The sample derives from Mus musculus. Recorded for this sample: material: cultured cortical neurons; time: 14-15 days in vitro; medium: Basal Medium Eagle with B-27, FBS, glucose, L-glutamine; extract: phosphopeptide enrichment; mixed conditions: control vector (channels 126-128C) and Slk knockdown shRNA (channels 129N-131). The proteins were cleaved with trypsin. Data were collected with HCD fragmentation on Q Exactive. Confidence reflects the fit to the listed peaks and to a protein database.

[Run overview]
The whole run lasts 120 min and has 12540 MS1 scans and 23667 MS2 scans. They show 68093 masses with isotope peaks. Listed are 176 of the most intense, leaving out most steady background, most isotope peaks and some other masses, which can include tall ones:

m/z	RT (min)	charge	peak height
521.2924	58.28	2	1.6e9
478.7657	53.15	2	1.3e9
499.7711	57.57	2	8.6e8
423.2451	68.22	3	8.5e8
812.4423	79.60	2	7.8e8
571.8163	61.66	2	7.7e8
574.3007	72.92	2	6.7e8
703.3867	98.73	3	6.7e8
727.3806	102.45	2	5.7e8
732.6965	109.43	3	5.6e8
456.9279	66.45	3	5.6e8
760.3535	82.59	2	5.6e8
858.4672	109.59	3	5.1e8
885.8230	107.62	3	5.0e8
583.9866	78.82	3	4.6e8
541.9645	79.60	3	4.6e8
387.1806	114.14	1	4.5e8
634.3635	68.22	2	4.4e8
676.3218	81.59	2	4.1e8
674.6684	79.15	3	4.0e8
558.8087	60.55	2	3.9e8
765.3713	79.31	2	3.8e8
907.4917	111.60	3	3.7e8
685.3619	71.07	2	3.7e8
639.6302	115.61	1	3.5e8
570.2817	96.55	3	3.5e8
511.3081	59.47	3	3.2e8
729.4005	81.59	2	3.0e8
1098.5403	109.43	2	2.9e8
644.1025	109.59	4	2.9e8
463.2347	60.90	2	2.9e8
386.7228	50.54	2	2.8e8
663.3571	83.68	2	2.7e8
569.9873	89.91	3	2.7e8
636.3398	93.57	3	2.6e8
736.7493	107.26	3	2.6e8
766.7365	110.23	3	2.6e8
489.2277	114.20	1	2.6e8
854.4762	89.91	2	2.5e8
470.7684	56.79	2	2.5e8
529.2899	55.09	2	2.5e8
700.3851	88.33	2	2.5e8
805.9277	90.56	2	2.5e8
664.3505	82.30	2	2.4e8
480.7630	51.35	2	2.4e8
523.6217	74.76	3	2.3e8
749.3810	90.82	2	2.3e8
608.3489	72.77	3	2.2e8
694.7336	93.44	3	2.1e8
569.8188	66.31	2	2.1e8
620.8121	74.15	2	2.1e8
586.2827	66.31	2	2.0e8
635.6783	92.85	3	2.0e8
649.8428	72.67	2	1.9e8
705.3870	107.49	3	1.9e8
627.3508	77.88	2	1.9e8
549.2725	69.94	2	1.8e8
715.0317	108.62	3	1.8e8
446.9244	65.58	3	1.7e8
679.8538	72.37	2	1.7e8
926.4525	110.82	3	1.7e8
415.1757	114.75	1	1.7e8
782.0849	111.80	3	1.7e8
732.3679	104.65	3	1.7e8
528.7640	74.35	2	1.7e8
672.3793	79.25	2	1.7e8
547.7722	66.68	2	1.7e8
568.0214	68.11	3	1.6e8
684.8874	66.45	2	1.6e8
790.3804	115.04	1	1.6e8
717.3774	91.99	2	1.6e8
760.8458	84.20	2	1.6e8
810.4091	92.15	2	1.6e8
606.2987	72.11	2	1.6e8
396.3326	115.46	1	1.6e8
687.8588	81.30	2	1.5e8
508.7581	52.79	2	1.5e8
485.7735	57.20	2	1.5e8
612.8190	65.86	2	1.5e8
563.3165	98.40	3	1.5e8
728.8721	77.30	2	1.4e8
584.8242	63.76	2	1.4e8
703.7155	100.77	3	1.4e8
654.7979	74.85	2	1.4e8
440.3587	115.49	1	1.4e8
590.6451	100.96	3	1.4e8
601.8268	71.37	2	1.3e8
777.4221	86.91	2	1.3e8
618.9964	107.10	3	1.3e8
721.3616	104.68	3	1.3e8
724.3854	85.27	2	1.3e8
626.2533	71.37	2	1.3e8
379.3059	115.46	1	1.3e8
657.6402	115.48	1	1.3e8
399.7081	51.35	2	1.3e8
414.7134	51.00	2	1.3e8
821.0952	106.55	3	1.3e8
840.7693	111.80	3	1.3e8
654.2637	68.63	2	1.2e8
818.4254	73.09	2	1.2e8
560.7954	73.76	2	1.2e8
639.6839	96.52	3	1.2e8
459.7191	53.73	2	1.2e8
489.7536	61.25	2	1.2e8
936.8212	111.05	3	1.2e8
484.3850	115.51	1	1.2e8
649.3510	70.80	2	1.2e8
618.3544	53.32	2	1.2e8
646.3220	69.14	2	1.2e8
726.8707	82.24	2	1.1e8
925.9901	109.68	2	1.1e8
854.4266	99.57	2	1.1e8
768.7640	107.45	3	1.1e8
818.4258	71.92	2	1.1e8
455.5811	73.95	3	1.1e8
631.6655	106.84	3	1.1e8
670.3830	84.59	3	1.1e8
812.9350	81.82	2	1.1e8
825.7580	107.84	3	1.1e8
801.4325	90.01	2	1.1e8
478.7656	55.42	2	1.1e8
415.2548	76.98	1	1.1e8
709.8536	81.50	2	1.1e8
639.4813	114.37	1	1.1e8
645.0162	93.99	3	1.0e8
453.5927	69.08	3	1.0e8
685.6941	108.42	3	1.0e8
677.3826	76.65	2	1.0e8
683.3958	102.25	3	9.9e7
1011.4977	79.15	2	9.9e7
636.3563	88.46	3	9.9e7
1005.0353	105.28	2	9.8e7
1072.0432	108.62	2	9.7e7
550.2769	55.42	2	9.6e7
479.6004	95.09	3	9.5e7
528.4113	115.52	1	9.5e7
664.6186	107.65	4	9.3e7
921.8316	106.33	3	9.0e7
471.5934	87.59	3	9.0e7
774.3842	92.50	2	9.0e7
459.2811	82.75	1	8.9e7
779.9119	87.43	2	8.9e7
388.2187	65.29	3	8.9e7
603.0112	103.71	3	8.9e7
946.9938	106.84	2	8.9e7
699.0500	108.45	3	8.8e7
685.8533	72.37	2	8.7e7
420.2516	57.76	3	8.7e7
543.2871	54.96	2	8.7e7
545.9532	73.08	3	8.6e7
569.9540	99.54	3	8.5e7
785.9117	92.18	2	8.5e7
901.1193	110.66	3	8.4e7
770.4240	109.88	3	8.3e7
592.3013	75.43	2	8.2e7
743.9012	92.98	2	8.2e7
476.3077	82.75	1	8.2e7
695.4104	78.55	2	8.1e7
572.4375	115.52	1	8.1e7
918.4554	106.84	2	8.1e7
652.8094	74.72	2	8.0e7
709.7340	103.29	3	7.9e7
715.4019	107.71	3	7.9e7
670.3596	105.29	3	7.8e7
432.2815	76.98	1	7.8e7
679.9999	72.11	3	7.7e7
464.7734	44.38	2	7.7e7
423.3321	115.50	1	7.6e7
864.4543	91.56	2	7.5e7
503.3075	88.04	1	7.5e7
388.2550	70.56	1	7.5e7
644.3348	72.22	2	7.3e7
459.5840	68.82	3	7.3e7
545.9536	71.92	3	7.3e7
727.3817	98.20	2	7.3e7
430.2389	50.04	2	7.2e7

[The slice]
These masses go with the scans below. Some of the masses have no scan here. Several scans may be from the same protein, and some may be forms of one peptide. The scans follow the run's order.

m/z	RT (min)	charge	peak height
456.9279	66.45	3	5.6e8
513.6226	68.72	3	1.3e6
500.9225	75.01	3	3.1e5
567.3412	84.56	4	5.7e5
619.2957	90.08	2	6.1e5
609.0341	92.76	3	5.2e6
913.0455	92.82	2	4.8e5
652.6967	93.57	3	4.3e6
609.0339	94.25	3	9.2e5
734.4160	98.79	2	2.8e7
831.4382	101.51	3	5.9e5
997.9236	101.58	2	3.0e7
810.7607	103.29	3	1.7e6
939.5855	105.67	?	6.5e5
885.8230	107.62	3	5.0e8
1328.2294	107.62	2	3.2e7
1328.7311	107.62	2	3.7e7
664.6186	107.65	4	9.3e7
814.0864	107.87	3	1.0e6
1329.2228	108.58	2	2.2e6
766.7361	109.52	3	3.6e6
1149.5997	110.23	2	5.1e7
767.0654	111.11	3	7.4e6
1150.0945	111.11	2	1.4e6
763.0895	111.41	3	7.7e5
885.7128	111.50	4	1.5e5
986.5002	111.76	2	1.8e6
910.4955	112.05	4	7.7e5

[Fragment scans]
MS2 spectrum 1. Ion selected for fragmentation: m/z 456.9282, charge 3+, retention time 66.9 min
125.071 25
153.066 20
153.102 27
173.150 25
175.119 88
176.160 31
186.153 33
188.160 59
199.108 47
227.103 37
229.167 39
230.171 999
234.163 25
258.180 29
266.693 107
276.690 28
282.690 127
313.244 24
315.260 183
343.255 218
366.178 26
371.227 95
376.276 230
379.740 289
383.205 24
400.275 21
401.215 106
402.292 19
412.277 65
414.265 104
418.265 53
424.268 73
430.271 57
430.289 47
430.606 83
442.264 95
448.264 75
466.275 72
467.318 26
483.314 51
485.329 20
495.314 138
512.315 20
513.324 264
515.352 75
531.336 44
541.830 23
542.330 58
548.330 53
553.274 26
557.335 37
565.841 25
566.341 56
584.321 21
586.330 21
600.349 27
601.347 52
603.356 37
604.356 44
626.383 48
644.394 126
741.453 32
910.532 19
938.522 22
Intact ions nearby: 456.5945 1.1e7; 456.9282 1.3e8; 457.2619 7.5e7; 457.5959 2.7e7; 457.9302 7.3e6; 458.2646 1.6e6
Likeliest peptide: [TMT6plex]-IST[Phospho]PERK[TMT6plex]
How sure: 70%
Alternative assignments: [TMT6plex]-IS[Phospho]TPERK[TMT6plex] (confidence 30%)
From: Microtubule-associated protein 2 (Map2, P20357)
Labelled peaks (first sequence):
230.17 → whole tag
379.74 → y4 2+
513.32 → b3-H3PO4
376.28 → y1
343.26 → b1
315.26 → a1
644.39 → y3-NH3
266.69 → y2 2+
371.23 → y4-NH3 2+
448.26 → b6-H3PO4 2+
515.35 → y2-NH3
424.27 → precursor-H3PO4 3+
412.28 → b2-H2O
430.29 → b2
741.45 → y4-NH3
258.18 → y2-NH3 2+
383.21 → internal PER
402.29 → a2

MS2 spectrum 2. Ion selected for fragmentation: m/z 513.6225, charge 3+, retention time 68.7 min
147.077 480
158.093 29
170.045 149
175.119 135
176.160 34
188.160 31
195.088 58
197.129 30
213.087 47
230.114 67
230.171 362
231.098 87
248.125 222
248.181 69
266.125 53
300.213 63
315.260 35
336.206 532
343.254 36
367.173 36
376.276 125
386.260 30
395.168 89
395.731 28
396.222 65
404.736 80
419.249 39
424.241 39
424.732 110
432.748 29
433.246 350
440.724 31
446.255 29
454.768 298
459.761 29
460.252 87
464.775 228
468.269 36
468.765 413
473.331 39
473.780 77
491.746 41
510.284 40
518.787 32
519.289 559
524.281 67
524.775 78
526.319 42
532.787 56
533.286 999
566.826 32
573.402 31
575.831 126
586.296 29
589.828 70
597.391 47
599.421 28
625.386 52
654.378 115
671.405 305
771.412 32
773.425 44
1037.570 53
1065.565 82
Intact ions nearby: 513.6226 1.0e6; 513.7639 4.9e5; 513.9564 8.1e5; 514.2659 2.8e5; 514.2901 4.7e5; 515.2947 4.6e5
Likeliest peptide: [TMT6plex]-ARVDHGAEIITQ
How sure: 99%
Alternative assignments: none in contention
From: Microtubule-associated protein 2 (Map2, P20357)
Labelled peaks:
533.29 → b8 2+
336.21 → b4 2+
147.08 → y1
468.77 → b7 2+
230.17 → whole tag
433.25 → b6 2+
671.41 → b4
248.13 → y2
654.38 → b4-NH3
424.73 → b6-NH3 2+
395.17 → internal HGAE
460.25 → b7-NH3 2+
231.10 → y2-NH3
1065.57 → b8
404.74 → b5 2+
524.78 → b8-NH3 2+
589.83 → b9 2+
524.28 → b8-H2O 2+
230.11 → y2-H2O
396.22 → b5-NH3 2+
195.09 → internal HG
1037.57 → a8
266.13 → internal HGA
424.24 → b6-H2O 2+
459.76 → b7-H2O 2+
395.73 → b5-H2O 2+

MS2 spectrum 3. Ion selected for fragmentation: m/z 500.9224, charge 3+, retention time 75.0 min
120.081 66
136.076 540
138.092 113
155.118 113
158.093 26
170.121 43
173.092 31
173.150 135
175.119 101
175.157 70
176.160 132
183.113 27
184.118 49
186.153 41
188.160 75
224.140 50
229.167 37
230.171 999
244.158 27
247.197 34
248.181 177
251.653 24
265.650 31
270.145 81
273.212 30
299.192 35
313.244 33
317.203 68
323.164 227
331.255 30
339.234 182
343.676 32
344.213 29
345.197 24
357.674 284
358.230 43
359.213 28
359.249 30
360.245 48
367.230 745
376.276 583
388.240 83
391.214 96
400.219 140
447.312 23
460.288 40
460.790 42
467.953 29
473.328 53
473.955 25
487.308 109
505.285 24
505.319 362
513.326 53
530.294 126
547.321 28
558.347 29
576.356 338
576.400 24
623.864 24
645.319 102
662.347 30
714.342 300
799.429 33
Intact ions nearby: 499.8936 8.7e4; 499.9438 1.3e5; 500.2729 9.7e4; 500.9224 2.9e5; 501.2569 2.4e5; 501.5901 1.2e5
Likeliest peptide: [TMT6plex]-HYDS[Phospho]IAEK[TMT6plex]
How sure: 99%
Alternative assignments: none in contention
From: AP1AR (Ap1ar, E9PYF7)
Labelled peaks:
230.17 → whole tag
367.23 → b1
376.28 → y1
136.08 → immonium Y
505.32 → y2
576.36 → y3
714.34 → b4-H3PO4
357.67 → b4-H3PO4 2+
323.16 → b3 2+
339.23 → a1
530.29 → b2
487.31 → y2-H2O
645.32 → b3
184.12 → b1 2+
265.65 → b2 2+
359.25 → y1-NH3
558.35 → y3-H2O
244.16 → y2-H2O 2+

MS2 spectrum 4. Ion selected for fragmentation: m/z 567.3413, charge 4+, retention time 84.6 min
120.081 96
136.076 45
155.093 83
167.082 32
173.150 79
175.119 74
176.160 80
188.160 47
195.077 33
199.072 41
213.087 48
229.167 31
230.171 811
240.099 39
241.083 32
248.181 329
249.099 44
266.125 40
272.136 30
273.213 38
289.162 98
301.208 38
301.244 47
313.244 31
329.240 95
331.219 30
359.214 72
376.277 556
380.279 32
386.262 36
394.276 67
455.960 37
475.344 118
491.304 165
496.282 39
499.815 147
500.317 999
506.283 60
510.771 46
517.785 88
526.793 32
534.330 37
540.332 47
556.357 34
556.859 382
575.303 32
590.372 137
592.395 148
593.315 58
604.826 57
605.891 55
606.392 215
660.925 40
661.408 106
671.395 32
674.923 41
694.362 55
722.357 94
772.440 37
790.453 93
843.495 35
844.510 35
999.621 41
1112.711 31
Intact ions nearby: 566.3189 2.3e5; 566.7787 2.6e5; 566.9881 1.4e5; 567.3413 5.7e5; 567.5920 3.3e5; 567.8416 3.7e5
Likeliest peptide: [TMT6plex]-VTK[TMT6plex]PDLVHQEAVDK[TMT6plex]
How sure: 99%
Alternative assignments: none in contention
From: Microtubule-associated protein 2 (Map2, P20357)
Labelled peaks:
500.32 → b5 2+
230.17 → whole tag
376.28 → y1
556.86 → b6 2+
606.39 → b7 2+
491.30 → y2
590.37 → y3
661.41 → y4
329.24 → b1
790.45 → y5
394.28 → b3 2+
213.09 → internal PD
301.24 → a1
999.62 → b5
674.92 → b8 2+
266.13 → internal HQ
772.44 → y5-H2O
671.40 → internal TK[TMT6plex]PD
1112.71 → b6

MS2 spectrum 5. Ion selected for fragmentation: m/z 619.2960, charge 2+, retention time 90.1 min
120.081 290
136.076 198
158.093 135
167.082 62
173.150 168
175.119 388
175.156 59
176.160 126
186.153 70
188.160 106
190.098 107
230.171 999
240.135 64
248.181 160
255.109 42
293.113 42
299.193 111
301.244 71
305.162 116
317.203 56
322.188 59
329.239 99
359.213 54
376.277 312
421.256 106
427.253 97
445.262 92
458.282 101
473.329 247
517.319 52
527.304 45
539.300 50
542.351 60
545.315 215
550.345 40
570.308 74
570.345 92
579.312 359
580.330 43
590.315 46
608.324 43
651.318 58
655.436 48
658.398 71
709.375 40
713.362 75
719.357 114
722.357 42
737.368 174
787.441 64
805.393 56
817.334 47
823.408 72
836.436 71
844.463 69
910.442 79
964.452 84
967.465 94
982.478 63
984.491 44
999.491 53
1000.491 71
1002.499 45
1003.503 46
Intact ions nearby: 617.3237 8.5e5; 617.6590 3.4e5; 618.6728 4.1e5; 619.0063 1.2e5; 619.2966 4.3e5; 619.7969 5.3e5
Likeliest peptide: [TMT6plex]-S[Phospho]QYEVFR
How sure: 98%
Alternative assignments: none in contention
From: AP1AR (Ap1ar, E9PYF7)
Labelled peaks:
230.17 → whole tag
175.12 → y1
120.08 → immonium F
136.08 → immonium Y
158.09 → y1-NH3
305.16 → y2-NH3
719.36 → b4-H3PO4
421.26 → y3
427.25 → b2-H3PO4
713.36 → y5
570.31 → precursor-H3PO4 2+
823.41 → y6-H2O
322.19 → y2
817.33 → b4
590.32 → b3-H3PO4

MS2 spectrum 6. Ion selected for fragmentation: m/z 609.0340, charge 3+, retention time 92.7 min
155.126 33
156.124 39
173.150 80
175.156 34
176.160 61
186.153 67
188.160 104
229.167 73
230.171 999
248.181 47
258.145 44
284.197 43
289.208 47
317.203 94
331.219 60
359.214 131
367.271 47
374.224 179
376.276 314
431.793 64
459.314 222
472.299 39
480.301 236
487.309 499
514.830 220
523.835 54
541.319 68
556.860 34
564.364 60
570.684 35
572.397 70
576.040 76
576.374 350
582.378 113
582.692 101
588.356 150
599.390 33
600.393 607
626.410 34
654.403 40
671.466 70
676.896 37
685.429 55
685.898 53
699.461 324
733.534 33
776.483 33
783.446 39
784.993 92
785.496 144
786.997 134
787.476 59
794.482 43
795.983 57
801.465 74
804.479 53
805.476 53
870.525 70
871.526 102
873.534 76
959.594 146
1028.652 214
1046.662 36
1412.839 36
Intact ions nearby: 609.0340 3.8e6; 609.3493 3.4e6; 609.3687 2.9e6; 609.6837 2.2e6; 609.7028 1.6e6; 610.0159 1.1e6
Likeliest peptide: [TMT6plex]-SGILVPS[Phospho]EK[TMT6plex]K[TMT6plex]
How sure: 99%
Alternative assignments: none in contention
From: Microtubule-associated protein 2 (Map2, P20357)
Labelled peaks:
230.17 → whole tag
600.39 → b4
487.31 → b3
576.37 → precursor-H3PO4 3+
699.46 → b5
376.28 → y1
459.31 → a3
514.83 → y5-H3PO4 2+
1028.65 → y5-H3PO4
374.22 → b2
582.38 → b4-H2O
317.20 → b1
572.40 → a4
671.47 → a5
431.79 → y3 2+
564.36 → y6-H3PO4 2+
289.21 → a1
367.27 → y2 2+
284.20 → internal GIL
733.53 → y2

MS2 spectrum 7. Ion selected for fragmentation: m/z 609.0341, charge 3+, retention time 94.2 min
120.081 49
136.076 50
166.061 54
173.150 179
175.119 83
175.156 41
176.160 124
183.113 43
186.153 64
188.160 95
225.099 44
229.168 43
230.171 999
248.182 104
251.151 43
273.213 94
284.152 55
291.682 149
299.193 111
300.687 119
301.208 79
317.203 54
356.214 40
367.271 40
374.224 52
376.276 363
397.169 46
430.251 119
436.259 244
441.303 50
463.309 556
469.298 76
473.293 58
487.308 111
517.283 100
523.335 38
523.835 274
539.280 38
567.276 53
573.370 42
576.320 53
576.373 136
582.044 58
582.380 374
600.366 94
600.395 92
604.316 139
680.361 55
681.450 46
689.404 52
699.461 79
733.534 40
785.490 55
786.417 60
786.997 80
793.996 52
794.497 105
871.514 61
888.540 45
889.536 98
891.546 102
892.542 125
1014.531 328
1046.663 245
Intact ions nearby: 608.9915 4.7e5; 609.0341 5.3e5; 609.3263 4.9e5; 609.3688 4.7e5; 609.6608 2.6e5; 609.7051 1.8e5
Same precursor as scan 6. A modification may sit on another residue here, which would move the fragments between the two sites. The peaks in common include that scan's y1, y2 and y2 2+.
Likeliest peptide: [TMT6plex]-S[Phospho]GILVPSEK[TMT6plex]K[TMT6plex]
How sure: 99%
Alternative assignments: none in contention
From: Microtubule-associated protein 2 (Map2, P20357)
Labelled peaks:
230.17 → whole tag
582.38 → b4-H3PO4
376.28 → y1
523.84 → y5 2+
1046.66 → y5
576.37 → precursor-H3PO4 3+
469.30 → b3-H3PO4
680.36 → b4
567.28 → b3
397.17 → b1
681.45 → b5-H3PO4
573.37 → y6 2+
356.21 → b2-H3PO4
367.27 → y2 2+
733.53 → y2
539.28 → a3

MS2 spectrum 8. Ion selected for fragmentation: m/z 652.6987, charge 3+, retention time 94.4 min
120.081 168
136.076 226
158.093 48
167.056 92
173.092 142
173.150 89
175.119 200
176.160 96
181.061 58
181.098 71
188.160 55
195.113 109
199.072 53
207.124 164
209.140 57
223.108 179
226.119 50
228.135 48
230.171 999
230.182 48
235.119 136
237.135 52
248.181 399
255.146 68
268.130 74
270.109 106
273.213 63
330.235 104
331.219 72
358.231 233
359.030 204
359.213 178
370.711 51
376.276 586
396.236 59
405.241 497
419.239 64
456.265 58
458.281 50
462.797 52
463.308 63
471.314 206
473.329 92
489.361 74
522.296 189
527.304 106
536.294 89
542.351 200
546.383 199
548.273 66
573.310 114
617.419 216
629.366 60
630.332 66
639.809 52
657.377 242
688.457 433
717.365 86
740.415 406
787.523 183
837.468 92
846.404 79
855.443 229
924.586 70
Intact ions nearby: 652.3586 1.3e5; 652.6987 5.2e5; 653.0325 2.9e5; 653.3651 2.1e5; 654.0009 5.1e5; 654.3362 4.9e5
Likeliest peptide: [TMT6plex]-QIADT[Phospho]PPHVAAGLK[TMT6plex]
How sure: 99%
Alternative assignments: none in contention
From: Splicing factor 45 (Rbm17, Q8JZX4)
Labelled peaks:
230.17 → whole tag
376.28 → y1
688.46 → y5
740.42 → b5-H3PO4
657.38 → b4
358.23 → b1
617.42 → y4
471.31 → b2
542.35 → b3
546.38 → y3
787.52 → y6
330.24 → a1
837.47 → b6-H3PO4
536.29 → b8-H3PO4 2+
489.36 → y2
924.59 → y7
462.80 → y7 2+

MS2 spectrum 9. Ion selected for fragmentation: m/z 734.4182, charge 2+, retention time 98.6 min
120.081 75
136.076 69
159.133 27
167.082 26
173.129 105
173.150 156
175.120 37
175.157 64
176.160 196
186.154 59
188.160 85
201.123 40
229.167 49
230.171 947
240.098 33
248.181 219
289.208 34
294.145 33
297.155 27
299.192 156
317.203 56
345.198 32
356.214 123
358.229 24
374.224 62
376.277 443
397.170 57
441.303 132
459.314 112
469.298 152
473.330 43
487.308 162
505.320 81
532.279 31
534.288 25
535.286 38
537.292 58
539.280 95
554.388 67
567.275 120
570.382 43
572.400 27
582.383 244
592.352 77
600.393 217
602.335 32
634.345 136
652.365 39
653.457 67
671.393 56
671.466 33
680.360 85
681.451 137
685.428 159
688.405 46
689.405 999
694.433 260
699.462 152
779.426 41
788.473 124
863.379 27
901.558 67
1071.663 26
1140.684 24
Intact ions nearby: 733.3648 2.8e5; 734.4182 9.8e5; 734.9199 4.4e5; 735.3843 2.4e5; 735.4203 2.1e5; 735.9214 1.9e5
Compared with scan 7, the neutral mass is about 357.26 Da lighter. Shared peaks include scan 7's b1, b3, b4 and y1. Moved by the same mass: scan 7's y5 to 689.41 (y4 here).
Likeliest peptide: [TMT6plex]-S[Phospho]GILVPSEK[TMT6plex]
How sure: 99%
Alternative assignments: none in contention
From: Microtubule-associated protein 2 (Map2, P20357)
Labelled peaks:
689.41 → y4
230.17 → whole tag
376.28 → y1
582.38 → b4-H3PO4
487.31 → y2-H2O
685.43 → precursor-H3PO4 2+
469.30 → b3-H3PO4
681.45 → b5-H3PO4
788.47 → y5
356.21 → b2-H3PO4
567.28 → b3
539.28 → a3
680.36 → b4
505.32 → y2
592.35 → y3
901.56 → y6
397.17 → b1
671.39 → y4-H2O
779.43 → b5
652.37 → a4
1071.66 → y8

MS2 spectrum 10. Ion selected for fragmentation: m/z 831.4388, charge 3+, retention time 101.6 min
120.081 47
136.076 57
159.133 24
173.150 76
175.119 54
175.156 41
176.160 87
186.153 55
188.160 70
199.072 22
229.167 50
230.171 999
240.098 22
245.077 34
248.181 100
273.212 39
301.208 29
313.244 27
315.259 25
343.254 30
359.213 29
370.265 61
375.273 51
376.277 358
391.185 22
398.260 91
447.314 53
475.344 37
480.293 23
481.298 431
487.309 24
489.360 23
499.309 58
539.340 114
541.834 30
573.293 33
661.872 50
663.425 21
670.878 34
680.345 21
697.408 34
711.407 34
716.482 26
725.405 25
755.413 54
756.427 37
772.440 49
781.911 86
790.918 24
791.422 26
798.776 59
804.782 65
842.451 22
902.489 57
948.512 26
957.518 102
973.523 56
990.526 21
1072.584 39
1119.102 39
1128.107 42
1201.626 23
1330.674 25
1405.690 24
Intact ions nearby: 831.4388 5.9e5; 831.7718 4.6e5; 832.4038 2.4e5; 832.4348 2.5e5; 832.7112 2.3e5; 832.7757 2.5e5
Likeliest peptide: [TMT6plex]-PAT[Phospho]PEK[TMT6plex]EEVAFSEYK[TMT6plex]
How sure: 99%
Alternative assignments: none in contention
From: Microtubule-associated protein 2 (Map2, P20357)
Labelled peaks:
230.17 → whole tag
481.30 → b3-H3PO4
376.28 → y1
539.34 → y2
957.52 → y12 2+
398.26 → b2
370.27 → a2
798.78 → precursor-H3PO4 3+
136.08 → immonium Y
902.49 → y5
973.52 → y6
755.41 → y4
661.87 → b8-H3PO4 2+
120.08 → immonium F
1072.58 → y7
711.41 → b9-H3PO4 2+
948.51 → y12-H2O 2+
1330.67 → y9
1201.63 → y8
842.45 → internal PEK[TMT6plex]EE

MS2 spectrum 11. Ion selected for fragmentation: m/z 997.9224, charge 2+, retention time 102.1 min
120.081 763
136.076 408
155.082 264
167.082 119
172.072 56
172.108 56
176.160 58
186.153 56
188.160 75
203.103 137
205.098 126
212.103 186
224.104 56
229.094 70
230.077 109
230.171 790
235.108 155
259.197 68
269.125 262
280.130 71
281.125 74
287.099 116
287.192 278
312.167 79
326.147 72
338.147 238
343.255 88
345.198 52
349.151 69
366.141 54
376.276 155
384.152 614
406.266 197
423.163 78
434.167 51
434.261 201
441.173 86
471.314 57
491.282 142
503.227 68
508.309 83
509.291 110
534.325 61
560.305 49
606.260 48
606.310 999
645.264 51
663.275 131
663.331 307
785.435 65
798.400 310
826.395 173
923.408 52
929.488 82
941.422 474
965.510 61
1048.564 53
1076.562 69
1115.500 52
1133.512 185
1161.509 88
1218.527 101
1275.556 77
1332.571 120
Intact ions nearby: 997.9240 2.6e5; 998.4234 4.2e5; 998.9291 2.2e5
Likeliest peptide: unidentified

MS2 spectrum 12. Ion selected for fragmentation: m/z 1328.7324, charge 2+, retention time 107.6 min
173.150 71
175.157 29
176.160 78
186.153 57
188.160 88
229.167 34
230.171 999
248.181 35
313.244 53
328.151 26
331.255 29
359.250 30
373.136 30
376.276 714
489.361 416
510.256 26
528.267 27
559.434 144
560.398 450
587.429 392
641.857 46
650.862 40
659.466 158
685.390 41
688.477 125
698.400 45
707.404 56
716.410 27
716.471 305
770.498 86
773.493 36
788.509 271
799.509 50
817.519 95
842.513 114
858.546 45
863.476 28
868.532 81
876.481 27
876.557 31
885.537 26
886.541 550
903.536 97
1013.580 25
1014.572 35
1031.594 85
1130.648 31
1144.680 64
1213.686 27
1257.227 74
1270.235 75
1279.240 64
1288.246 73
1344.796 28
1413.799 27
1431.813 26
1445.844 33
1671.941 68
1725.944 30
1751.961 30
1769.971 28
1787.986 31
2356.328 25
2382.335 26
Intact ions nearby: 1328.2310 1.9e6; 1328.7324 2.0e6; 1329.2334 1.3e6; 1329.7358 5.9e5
Likeliest peptide: [TMT6plex]-K[TMT6plex]ETS[Phospho]PETSLIQDEVALK[TMT6plex] isolated at M+1
How sure: 98%
Alternative assignments: none in contention
From: Microtubule-associated protein 2 (Map2, P20357)
Labelled peaks:
230.17 → whole tag
376.28 → y1
886.54 → b4-H3PO4
560.40 → y3
489.36 → y2
587.43 → b1
716.47 → b2
788.51 → y5
659.47 → y4
559.43 → a1
688.48 → a2
903.54 → y6
817.52 → b3
770.50 → y5-H2O
1031.59 → y7
1671.94 → y13
1144.68 → y8
1279.24 → precursor-H3PO4 2+
707.40 → b9-H3PO4 2+
799.51 → b3-H2O
650.86 → b8-H3PO4 2+
1014.57 → y7-NH3
1445.84 → y11
359.25 → y1-NH3
373.14 → internal QDE
1344.80 → y10
1769.97 → b12-H3PO4
1213.69 → b7-H3PO4
528.27 → internal PETSL
1413.80 → b9-H3PO4
328.15 → internal PET
1013.58 → y7-H2O

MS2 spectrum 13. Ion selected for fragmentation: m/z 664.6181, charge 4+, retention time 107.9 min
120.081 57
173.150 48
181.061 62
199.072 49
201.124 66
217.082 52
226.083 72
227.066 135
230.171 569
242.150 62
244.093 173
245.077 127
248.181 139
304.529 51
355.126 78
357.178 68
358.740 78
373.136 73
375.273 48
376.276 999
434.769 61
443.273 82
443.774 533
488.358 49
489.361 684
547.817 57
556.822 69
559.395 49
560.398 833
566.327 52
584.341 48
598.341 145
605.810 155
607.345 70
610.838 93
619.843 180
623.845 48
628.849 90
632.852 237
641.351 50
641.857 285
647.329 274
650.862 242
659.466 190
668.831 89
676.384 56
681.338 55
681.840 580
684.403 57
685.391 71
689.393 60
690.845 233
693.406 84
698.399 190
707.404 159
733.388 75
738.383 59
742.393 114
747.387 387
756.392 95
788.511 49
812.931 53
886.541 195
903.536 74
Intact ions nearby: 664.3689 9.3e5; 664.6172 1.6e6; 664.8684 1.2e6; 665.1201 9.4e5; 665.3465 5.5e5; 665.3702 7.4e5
Likeliest peptide: [TMT6plex]-K[TMT6plex]ETS[Phospho]PETSLIQDEVALK[TMT6plex]
How sure: 90%
Alternative assignments: [TMT6plex]-K[TMT6plex]ET[Phospho]SPETSLIQDEVALK[TMT6plex] (confidence 10%)
From: Microtubule-associated protein 2 (Map2, P20357)
Labelled peaks (first sequence):
376.28 → y1
560.40 → y3
489.36 → y2
230.17 → whole tag
443.77 → b4-H3PO4 2+
747.39 → b9-H2O 2+
647.33 → b7-H2O 2+
650.86 → b8-H3PO4 2+
690.85 → b8-H2O 2+
886.54 → b4-H3PO4
659.47 → y4
244.09 → internal QD
707.40 → b9-H3PO4 2+
605.81 → b6 2+
227.07 → internal DE-H2O
245.08 → internal DE
756.39 → b9 2+
358.74 → b2 2+
355.13 → internal QDE-H2O
903.54 → y6
373.14 → internal QDE
607.35 → b7-H3PO4 2+
556.82 → b6-H3PO4 2+
357.18 → internal IQD
201.12 → internal SL
242.15 → internal IQ
812.93 → b10 2+
217.08 → internal DE-CO
641.35 → internal PETSLI
788.51 → y5

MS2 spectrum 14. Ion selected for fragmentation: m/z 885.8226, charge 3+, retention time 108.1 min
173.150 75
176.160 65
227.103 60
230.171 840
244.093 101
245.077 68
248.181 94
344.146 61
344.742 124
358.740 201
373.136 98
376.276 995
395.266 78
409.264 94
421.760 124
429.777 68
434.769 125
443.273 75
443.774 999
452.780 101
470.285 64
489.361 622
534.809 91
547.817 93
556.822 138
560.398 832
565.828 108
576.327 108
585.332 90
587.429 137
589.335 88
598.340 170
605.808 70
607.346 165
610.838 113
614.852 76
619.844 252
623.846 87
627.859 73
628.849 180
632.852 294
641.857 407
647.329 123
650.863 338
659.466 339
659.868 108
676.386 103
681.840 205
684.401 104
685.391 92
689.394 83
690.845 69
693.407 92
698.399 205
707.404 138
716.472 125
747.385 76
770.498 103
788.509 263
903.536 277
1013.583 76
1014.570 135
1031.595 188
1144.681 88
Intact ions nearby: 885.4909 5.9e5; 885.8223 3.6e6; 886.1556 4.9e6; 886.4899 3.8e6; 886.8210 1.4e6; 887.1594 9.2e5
The same neutral mass as scan 13, at another charge and at about the same time. Shared peaks include scan 13's b2 2+, b6 2+, y1, y2, y3, y4, y5 and y6.
Likeliest peptide: [TMT6plex]-K[TMT6plex]ETS[Phospho]PETSLIQDEVALK[TMT6plex]
How sure: 98%
Alternative assignments: none in contention
From: Microtubule-associated protein 2 (Map2, P20357)
Labelled peaks:
443.77 → b4-H3PO4 2+
376.28 → y1
230.17 → whole tag
560.40 → y3
489.36 → y2
659.47 → y4
650.86 → b8-H3PO4 2+
903.54 → y6
788.51 → y5
358.74 → b2 2+
1031.60 → y7
607.35 → b7-H3PO4 2+
707.40 → b9-H3PO4 2+
556.82 → b6-H3PO4 2+
587.43 → b1
1014.57 → y7-NH3
716.47 → b2
647.33 → b7-H2O 2+
770.50 → y5-H2O
244.09 → internal QD
373.14 → internal QDE
409.26 → b3 2+
1144.68 → y8
747.39 → b9-H2O 2+
1013.58 → y7-H2O
605.81 → b6 2+
690.85 → b8-H2O 2+
245.08 → internal DE
344.15 → internal DEV
227.10 → internal PE

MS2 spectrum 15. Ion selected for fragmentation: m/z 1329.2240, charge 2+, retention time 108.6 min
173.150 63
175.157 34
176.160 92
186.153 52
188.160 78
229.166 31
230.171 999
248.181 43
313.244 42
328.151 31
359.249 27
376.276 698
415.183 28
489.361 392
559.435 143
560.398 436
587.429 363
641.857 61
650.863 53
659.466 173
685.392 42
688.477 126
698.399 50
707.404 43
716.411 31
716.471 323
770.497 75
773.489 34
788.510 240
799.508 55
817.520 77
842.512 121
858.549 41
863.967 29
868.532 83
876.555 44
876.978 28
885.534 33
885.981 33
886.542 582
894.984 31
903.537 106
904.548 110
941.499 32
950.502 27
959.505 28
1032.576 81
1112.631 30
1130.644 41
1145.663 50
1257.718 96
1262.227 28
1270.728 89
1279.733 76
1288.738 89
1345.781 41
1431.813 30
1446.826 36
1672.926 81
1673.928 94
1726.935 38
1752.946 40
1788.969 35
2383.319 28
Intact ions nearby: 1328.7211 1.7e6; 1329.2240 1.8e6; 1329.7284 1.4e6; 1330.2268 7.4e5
Likeliest peptide: [TMT6plex]-K[TMT6plex]ETSPETS[Phospho]LIQ[Deamidated]DEVALK[TMT6plex] isolated at M+1
How sure: 90%
Alternative assignments: none in contention
From: Microtubule-associated protein 2 (Map2, P20357)
Labelled peaks:
230.17 → whole tag
376.28 → y1
886.54 → b4-H2O
560.40 → y3
489.36 → y2
587.43 → b1
716.47 → b2
788.51 → y5
659.47 → y4
559.44 → a1
688.48 → a2
904.55 → b4
903.54 → y6
1032.58 → y7
817.52 → b3
1279.73 → precursor-H3PO4 2+
770.50 → y5-H2O
799.51 → b3-H2O
650.86 → b8-H3PO4 2+
1145.66 → y8
876.56 → a4
707.40 → b9-H3PO4 2+
1130.64 → b6
885.98 → b12-H3PO4 2+
885.53 → y6-H2O
328.15 → internal PET
1112.63 → b6-H2O
415.18 → internal ETSP
950.50 → b13-H3PO4 2+
359.25 → y1-NH3

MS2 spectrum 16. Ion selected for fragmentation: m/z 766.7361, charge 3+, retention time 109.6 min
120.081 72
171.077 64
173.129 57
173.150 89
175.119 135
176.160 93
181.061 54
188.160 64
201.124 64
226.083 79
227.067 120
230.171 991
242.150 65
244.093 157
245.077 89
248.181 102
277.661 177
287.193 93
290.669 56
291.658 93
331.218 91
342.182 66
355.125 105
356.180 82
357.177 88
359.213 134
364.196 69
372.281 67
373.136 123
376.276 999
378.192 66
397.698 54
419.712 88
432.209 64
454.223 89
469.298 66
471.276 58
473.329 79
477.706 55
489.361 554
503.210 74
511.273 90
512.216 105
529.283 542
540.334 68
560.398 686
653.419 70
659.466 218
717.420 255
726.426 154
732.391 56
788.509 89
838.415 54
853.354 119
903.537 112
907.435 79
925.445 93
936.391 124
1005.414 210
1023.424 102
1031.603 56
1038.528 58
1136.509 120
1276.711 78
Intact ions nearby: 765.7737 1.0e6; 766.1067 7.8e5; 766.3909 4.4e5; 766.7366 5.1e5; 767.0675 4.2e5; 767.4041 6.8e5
Against scan 13, this peptide measures about 357.26 Da lighter. Shared peaks include that scan's y1, y2, y3, y4, y5 and y6.
Likeliest peptide: [TMT6plex]-ETS[Phospho]PETSLIQDEVALK[TMT6plex]
How sure: 85%
Alternative assignments: [TMT6plex]-ET[Phospho]SPETSLIQDEVALK[TMT6plex] (confidence 15%)
From: Microtubule-associated protein 2 (Map2, P20357)
Labelled peaks (first sequence):
376.28 → y1
230.17 → whole tag
560.40 → y3
489.36 → y2
529.28 → b3-H3PO4
659.47 → y4
244.09 → internal QD
359.21 → b1
936.39 → b6-H2O
373.14 → internal QDE
1136.51 → b8-H2O
227.07 → internal DE-H2O
853.35 → b5
903.54 → y6
355.13 → internal QDE-H2O
1023.42 → b7-H2O
331.22 → a1
245.08 → internal DE
788.51 → y5
357.18 → internal IQD
242.15 → internal IQ
201.12 → internal SL
173.13 → internal SL-CO
1031.60 → y7

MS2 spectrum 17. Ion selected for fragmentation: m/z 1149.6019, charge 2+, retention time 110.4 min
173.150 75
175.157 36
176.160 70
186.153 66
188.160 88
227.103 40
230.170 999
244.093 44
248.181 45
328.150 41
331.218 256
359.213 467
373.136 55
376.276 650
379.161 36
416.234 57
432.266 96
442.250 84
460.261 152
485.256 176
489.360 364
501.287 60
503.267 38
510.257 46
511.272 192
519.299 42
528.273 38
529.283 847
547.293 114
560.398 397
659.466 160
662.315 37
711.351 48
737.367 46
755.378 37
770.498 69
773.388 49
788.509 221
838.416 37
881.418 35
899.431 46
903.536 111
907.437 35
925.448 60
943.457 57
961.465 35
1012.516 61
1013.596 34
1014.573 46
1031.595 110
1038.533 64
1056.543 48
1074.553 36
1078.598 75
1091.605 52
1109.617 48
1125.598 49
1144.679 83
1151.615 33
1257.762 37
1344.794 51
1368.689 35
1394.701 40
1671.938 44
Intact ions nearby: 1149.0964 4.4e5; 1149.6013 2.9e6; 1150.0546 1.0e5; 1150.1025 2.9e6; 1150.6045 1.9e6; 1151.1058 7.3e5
Same neutral mass as scan 16, in a different charge state. A modification may sit on another residue here, which would move the fragments between the two sites. Shared peaks include scan 16's b1, y1, y2, y3, y4, y5, y6 and y7.
Likeliest peptide: [TMT6plex]-ETSPET[Phospho]SLIQDEVALK[TMT6plex]
How sure: 80%
Alternative assignments: [TMT6plex]-ETS[Phospho]PETSLIQDEVALK[TMT6plex] (confidence 10%); [TMT6plex]-ETSPETS[Phospho]LIQDEVALK[TMT6plex] (confidence 5%)
From: Microtubule-associated protein 2 (Map2, P20357)
Labelled peaks (first sequence):
230.17 → whole tag
529.28 → b3-H2O
376.28 → y1
359.21 → b1
560.40 → y3
489.36 → y2
331.22 → a1
788.51 → y5
659.47 → y4
460.26 → b2
547.29 → b3
903.54 → y6
1031.60 → y7
432.27 → a2
442.25 → b2-H2O
1144.68 → y8
770.50 → y5-H2O
943.46 → b7-H3PO4
373.14 → internal QDE
1344.79 → y10
773.39 → b5
1056.54 → b8-H3PO4
1014.57 → y7-NH3
244.09 → internal QD
519.30 → a3
227.10 → internal PE
1257.76 → y9
755.38 → b5-H2O

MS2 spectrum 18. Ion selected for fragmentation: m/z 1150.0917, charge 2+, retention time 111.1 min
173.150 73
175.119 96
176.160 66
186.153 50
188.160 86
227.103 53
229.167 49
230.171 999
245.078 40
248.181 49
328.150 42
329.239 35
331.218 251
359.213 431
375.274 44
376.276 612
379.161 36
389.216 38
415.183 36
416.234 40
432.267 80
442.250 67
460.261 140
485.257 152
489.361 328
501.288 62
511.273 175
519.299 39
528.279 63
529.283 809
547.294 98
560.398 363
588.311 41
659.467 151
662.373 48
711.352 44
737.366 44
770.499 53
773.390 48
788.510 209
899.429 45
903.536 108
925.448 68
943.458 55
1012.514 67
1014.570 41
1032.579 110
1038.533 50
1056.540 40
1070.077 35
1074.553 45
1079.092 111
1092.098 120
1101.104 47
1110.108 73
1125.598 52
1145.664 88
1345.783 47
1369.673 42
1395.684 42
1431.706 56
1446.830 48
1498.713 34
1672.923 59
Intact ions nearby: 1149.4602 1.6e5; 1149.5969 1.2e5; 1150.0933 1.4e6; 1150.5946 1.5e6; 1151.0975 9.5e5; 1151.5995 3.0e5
Relative to scan 16, this peptide measures about 0.98 Da heavier. The peaks in common include that scan's b1, y1, y2, y3, y4, y5 and y6. Shifted by that mass: that scan's y7 to 1032.58.
Likeliest peptide: [TMT6plex]-ETSPETS[Phospho]LIQ[Deamidated]DEVALK[TMT6plex]
How sure: 90%
Alternative assignments: none in contention
From: Microtubule-associated protein 2 (Map2, P20357)
Labelled peaks:
230.17 → whole tag
529.28 → b3-H2O
376.28 → y1
359.21 → b1
560.40 → y3
489.36 → y2
331.22 → a1
788.51 → y5
659.47 → y4
460.26 → b2
1032.58 → y7
903.54 → y6
547.29 → b3
1145.66 → y8
432.27 → a2
442.25 → b2-H2O
943.46 → b7-H3PO4
227.10 → internal PE
770.50 → y5-H2O
773.39 → b5
1101.10 → precursor-H3PO4 2+
328.15 → internal PET
1014.57 → y7-H2O
1056.54 → b8-H3PO4
245.08 → internal Q[Deamidated]D
519.30 → a3
415.18 → internal TSPE

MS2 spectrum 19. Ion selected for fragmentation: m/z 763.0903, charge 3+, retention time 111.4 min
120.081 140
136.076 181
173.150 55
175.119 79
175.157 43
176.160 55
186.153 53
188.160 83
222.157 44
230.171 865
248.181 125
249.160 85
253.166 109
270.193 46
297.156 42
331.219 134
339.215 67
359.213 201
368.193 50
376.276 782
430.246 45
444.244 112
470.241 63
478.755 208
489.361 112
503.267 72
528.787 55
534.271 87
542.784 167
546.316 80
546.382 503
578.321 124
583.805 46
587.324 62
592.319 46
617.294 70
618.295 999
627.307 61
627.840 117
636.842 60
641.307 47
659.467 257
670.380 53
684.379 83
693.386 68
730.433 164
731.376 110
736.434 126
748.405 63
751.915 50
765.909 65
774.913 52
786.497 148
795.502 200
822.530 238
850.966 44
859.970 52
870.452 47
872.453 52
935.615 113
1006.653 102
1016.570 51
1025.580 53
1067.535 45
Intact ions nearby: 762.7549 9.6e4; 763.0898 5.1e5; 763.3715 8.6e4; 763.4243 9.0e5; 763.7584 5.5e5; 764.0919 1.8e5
Likeliest peptide: [TMT6plex]-ESGDLRS[Phospho]QVAIYLGIK[TMT6plex]
How sure: 99%
Alternative assignments: none in contention
From: Isoform 2 of MAP/microtubule affinity-regulating kinase 4 (Mark4, Q8CIP4-2)
Labelled peaks:
618.30 → b4
230.17 → whole tag
376.28 → y1
546.38 → y3
659.47 → y4
822.53 → y5
478.76 → b7-H3PO4 2+
359.21 → b1
136.08 → immonium Y
542.78 → b8-H3PO4 2+
730.43 → precursor-H3PO4 3+
786.50 → y12-H3PO4 2+
331.22 → a1
627.84 → b10-H3PO4 2+
935.62 → y6
444.24 → b6 2+
489.36 → y2
731.38 → b5
1006.65 → y7
684.38 → b11-H3PO4 2+
503.27 → b3
765.91 → b12-H3PO4 2+
870.45 → b6-NH3
641.31 → b9 2+
592.32 → b9-H3PO4 2+
270.19 → internal LR
850.97 → b14-H3PO4 2+

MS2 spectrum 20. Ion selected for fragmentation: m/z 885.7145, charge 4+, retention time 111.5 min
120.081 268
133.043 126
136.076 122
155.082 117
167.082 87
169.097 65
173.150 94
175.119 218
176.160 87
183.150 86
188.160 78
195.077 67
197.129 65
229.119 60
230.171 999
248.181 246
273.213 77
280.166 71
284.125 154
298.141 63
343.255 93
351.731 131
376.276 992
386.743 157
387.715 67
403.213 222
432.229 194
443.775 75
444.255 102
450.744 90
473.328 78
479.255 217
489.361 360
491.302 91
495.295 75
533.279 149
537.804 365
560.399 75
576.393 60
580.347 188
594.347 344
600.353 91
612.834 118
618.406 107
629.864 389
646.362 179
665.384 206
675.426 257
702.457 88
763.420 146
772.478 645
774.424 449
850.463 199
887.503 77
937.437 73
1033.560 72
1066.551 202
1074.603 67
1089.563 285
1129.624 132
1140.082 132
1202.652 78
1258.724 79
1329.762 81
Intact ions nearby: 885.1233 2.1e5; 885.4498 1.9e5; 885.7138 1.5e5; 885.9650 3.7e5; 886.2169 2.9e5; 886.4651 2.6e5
Likeliest peptide: [TMT6plex]-SDTLQISDLLVSESREEFVETC[Carbamidomethyl]PGELK[TMT6plex]
How sure: 99%
Alternative assignments: none in contention
From: Microtubule-associated protein 2 (Map2, P20357)
Labelled peaks:
230.17 → whole tag
376.28 → y1
772.48 → y5
774.42 → b5
489.36 → y2
1089.56 → b8
120.08 → immonium F
675.43 → y4
1066.55 → b17 2+
432.23 → b2
646.36 → b4
386.74 → y5 2+
284.13 → internal PGE
533.28 → b3
1140.08 → b18 2+
133.04 → immonium C(cam)
155.08 → internal PG
618.41 → y3
1202.65 → b9
887.50 → b6
1033.56 → y7
229.12 → internal DL

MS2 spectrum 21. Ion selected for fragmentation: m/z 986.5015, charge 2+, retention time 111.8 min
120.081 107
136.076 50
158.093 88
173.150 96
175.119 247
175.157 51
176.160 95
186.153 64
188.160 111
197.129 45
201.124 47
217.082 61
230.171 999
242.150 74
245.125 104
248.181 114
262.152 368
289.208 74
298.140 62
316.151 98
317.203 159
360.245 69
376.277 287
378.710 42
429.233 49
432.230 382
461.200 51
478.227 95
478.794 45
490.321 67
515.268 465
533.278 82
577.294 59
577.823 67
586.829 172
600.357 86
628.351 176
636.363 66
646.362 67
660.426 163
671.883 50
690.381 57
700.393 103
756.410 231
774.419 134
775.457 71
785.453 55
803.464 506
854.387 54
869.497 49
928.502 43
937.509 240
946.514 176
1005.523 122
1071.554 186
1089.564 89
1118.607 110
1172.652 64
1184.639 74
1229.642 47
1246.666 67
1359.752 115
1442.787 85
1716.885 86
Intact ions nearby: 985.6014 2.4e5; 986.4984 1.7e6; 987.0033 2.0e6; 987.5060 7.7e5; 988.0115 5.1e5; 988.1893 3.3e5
Likeliest peptide: [TMT6plex]-SDT[Phospho]LQISDLLVSESR
How sure: 99%
Alternative assignments: none in contention
From: Microtubule-associated protein 2 (Map2, P20357)
Labelled peaks:
230.17 → whole tag
803.46 → y7
515.27 → b3-H3PO4
432.23 → b2
262.15 → y2
175.12 → y1
937.51 → precursor-H3PO4 2+
756.41 → b5-H3PO4
1071.55 → b8-H3PO4
628.35 → b4-H3PO4
317.20 → b1
1005.52 → y9
1359.75 → y12
1118.61 → y10
245.13 → y2-NH3
316.15 → internal ISD
478.23 → y4
158.09 → y1-NH3
1442.79 → y13-H3PO4
242.15 → internal LQ
1184.64 → b9-H3PO4
289.21 → a1
1246.67 → y11
298.14 → internal ISD-H2O
217.08 → internal SE
577.29 → y5
690.38 → y6
785.45 → y7-H2O
854.39 → b5
461.20 → y4-NH3
429.23 → internal ISDL
869.50 → b6-H3PO4
1229.64 → y11-NH3
201.12 → internal IS

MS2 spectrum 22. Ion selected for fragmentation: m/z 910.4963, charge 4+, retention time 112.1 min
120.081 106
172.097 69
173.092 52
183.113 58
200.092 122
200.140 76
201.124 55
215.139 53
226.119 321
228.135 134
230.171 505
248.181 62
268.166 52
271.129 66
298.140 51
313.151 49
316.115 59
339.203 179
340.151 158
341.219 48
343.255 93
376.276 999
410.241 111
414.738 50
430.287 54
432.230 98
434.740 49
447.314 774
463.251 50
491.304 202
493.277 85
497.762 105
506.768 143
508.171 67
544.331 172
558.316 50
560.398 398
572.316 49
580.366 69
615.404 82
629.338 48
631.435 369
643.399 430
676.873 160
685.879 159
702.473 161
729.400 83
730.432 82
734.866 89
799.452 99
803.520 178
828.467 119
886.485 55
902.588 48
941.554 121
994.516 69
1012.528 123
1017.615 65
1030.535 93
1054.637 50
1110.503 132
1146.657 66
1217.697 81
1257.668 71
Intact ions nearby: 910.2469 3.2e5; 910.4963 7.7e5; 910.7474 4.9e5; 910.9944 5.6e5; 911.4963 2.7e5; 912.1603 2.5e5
Likeliest peptide: [TMT6plex]-LSNVSS[Phospho]SGSINLLESPQLATLAEDVTAALAK[TMT6plex] isolated at M+1
How sure: 50%
Alternative assignments: [TMT6plex]-LSNVSSS[Phospho]GSINLLESPQLATLAEDVTAALAK[TMT6plex] isolated at M+1 (confidence 40%)
From: Microtubule-associated protein 2 (Map2, P20357)
Labelled peaks (first sequence):
376.28 → y1
447.31 → y2
230.17 → whole tag
643.40 → b4
560.40 → y3
631.44 → y4
226.12 → internal PQ
339.20 → internal PQL
803.52 → y6
544.33 → b3
702.47 → y5
228.14 → internal IN
1110.50 → b9-H2O
410.24 → internal PQLA
799.45 → b6-H3PO4
343.26 → b1
1030.54 → b9-H3PO4
615.40 → a4
730.43 → b5
1217.70 → y10
200.14 → internal IN-CO
1257.67 → b11-H3PO4
1146.66 → y9
1017.62 → y8
316.12 → internal AED
183.11 → internal SI-H2O
201.12 → internal SI
886.49 → b7-H3PO4
430.29 → b2
215.14 → internal TL
173.09 → internal AT
313.15 → internal SPQ
902.59 → y7
341.22 → internal INL

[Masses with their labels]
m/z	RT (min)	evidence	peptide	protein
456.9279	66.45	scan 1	[TMT6plex]-IST[Phospho]PERK[TMT6plex] (site uncertain)	Map2
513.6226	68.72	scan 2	[TMT6plex]-ARVDHGAEIITQ	Map2
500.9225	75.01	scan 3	[TMT6plex]-HYDS[Phospho]IAEK[TMT6plex]	Ap1ar
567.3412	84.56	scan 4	[TMT6plex]-VTK[TMT6plex]PDLVHQEAVDK[TMT6plex]	Map2
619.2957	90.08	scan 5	[TMT6plex]-S[Phospho]QYEVFR	Ap1ar
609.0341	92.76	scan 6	[TMT6plex]-SGILVPS[Phospho]EK[TMT6plex]K[TMT6plex]	Map2
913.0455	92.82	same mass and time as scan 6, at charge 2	[TMT6plex]-SGILVPS[Phospho]EK[TMT6plex]K[TMT6plex]	Map2
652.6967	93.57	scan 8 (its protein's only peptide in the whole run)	[TMT6plex]-QIADT[Phospho]PPHVAAGLK[TMT6plex]	Rbm17 (rests on one peptide)
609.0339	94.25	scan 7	[TMT6plex]-S[Phospho]GILVPSEK[TMT6plex]K[TMT6plex]	Map2
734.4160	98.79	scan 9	[TMT6plex]-S[Phospho]GILVPSEK[TMT6plex]	Map2
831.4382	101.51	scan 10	[TMT6plex]-PAT[Phospho]PEK[TMT6plex]EEVAFSEYK[TMT6plex]	Map2
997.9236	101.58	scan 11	no label	-
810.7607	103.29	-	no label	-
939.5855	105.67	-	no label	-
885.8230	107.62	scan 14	[TMT6plex]-K[TMT6plex]ETS[Phospho]PETSLIQDEVALK[TMT6plex]	Map2
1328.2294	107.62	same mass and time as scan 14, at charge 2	[TMT6plex]-K[TMT6plex]ETS[Phospho]PETSLIQDEVALK[TMT6plex]	Map2
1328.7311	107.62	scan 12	[TMT6plex]-K[TMT6plex]ETS[Phospho]PETSLIQDEVALK[TMT6plex] isolated at M+1	Map2
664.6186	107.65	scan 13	[TMT6plex]-K[TMT6plex]ETS[Phospho]PETSLIQDEVALK[TMT6plex] (site uncertain)	Map2
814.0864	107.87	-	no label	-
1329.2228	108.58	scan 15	[TMT6plex]-K[TMT6plex]ETSPETS[Phospho]LIQ[Deamidated]DEVALK[TMT6plex] isolated at M+1	Map2
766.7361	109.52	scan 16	[TMT6plex]-ETS[Phospho]PETSLIQDEVALK[TMT6plex] (site uncertain)	Map2
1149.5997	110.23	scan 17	[TMT6plex]-ETSPET[Phospho]SLIQDEVALK[TMT6plex] (site uncertain)	Map2
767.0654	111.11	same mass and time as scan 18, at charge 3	[TMT6plex]-ETSPETS[Phospho]LIQ[Deamidated]DEVALK[TMT6plex]	Map2
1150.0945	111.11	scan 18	[TMT6plex]-ETSPETS[Phospho]LIQ[Deamidated]DEVALK[TMT6plex]	Map2
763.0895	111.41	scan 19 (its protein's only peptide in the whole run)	[TMT6plex]-ESGDLRS[Phospho]QVAIYLGIK[TMT6plex]	Mark4 (rests on one peptide)
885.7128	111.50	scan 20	[TMT6plex]-SDTLQISDLLVSESREEFVETC[Carbamidomethyl]PGELK[TMT6plex]	Map2
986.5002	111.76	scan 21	[TMT6plex]-SDT[Phospho]LQISDLLVSESR	Map2
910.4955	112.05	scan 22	[TMT6plex]-LSNVSS[Phospho]SGSINLLESPQLATLAEDVTAALAK[TMT6plex] isolated at M+1 (site uncertain)	Map2

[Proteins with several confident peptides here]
- Scans 1, 2, 4, 6, 7, 9, 10, 12, 13, 14, 15, 16, 17, 18, 20, 21 and 22: 11 peptides of Microtubule-associated protein 2 (Map2, P20357). These scans cover residues 1120-1133, 1158-1174, 1258-1284, 1356-1370, 1443-1449, 1635-1644, 1771-1782 and 1795-1825 of its 1828 residues.
- Scans 3 and 5: 2 peptides of AP1AR (Ap1ar, E9PYF7). These scans cover residues 74-81 and 160-166 of its 298 residues.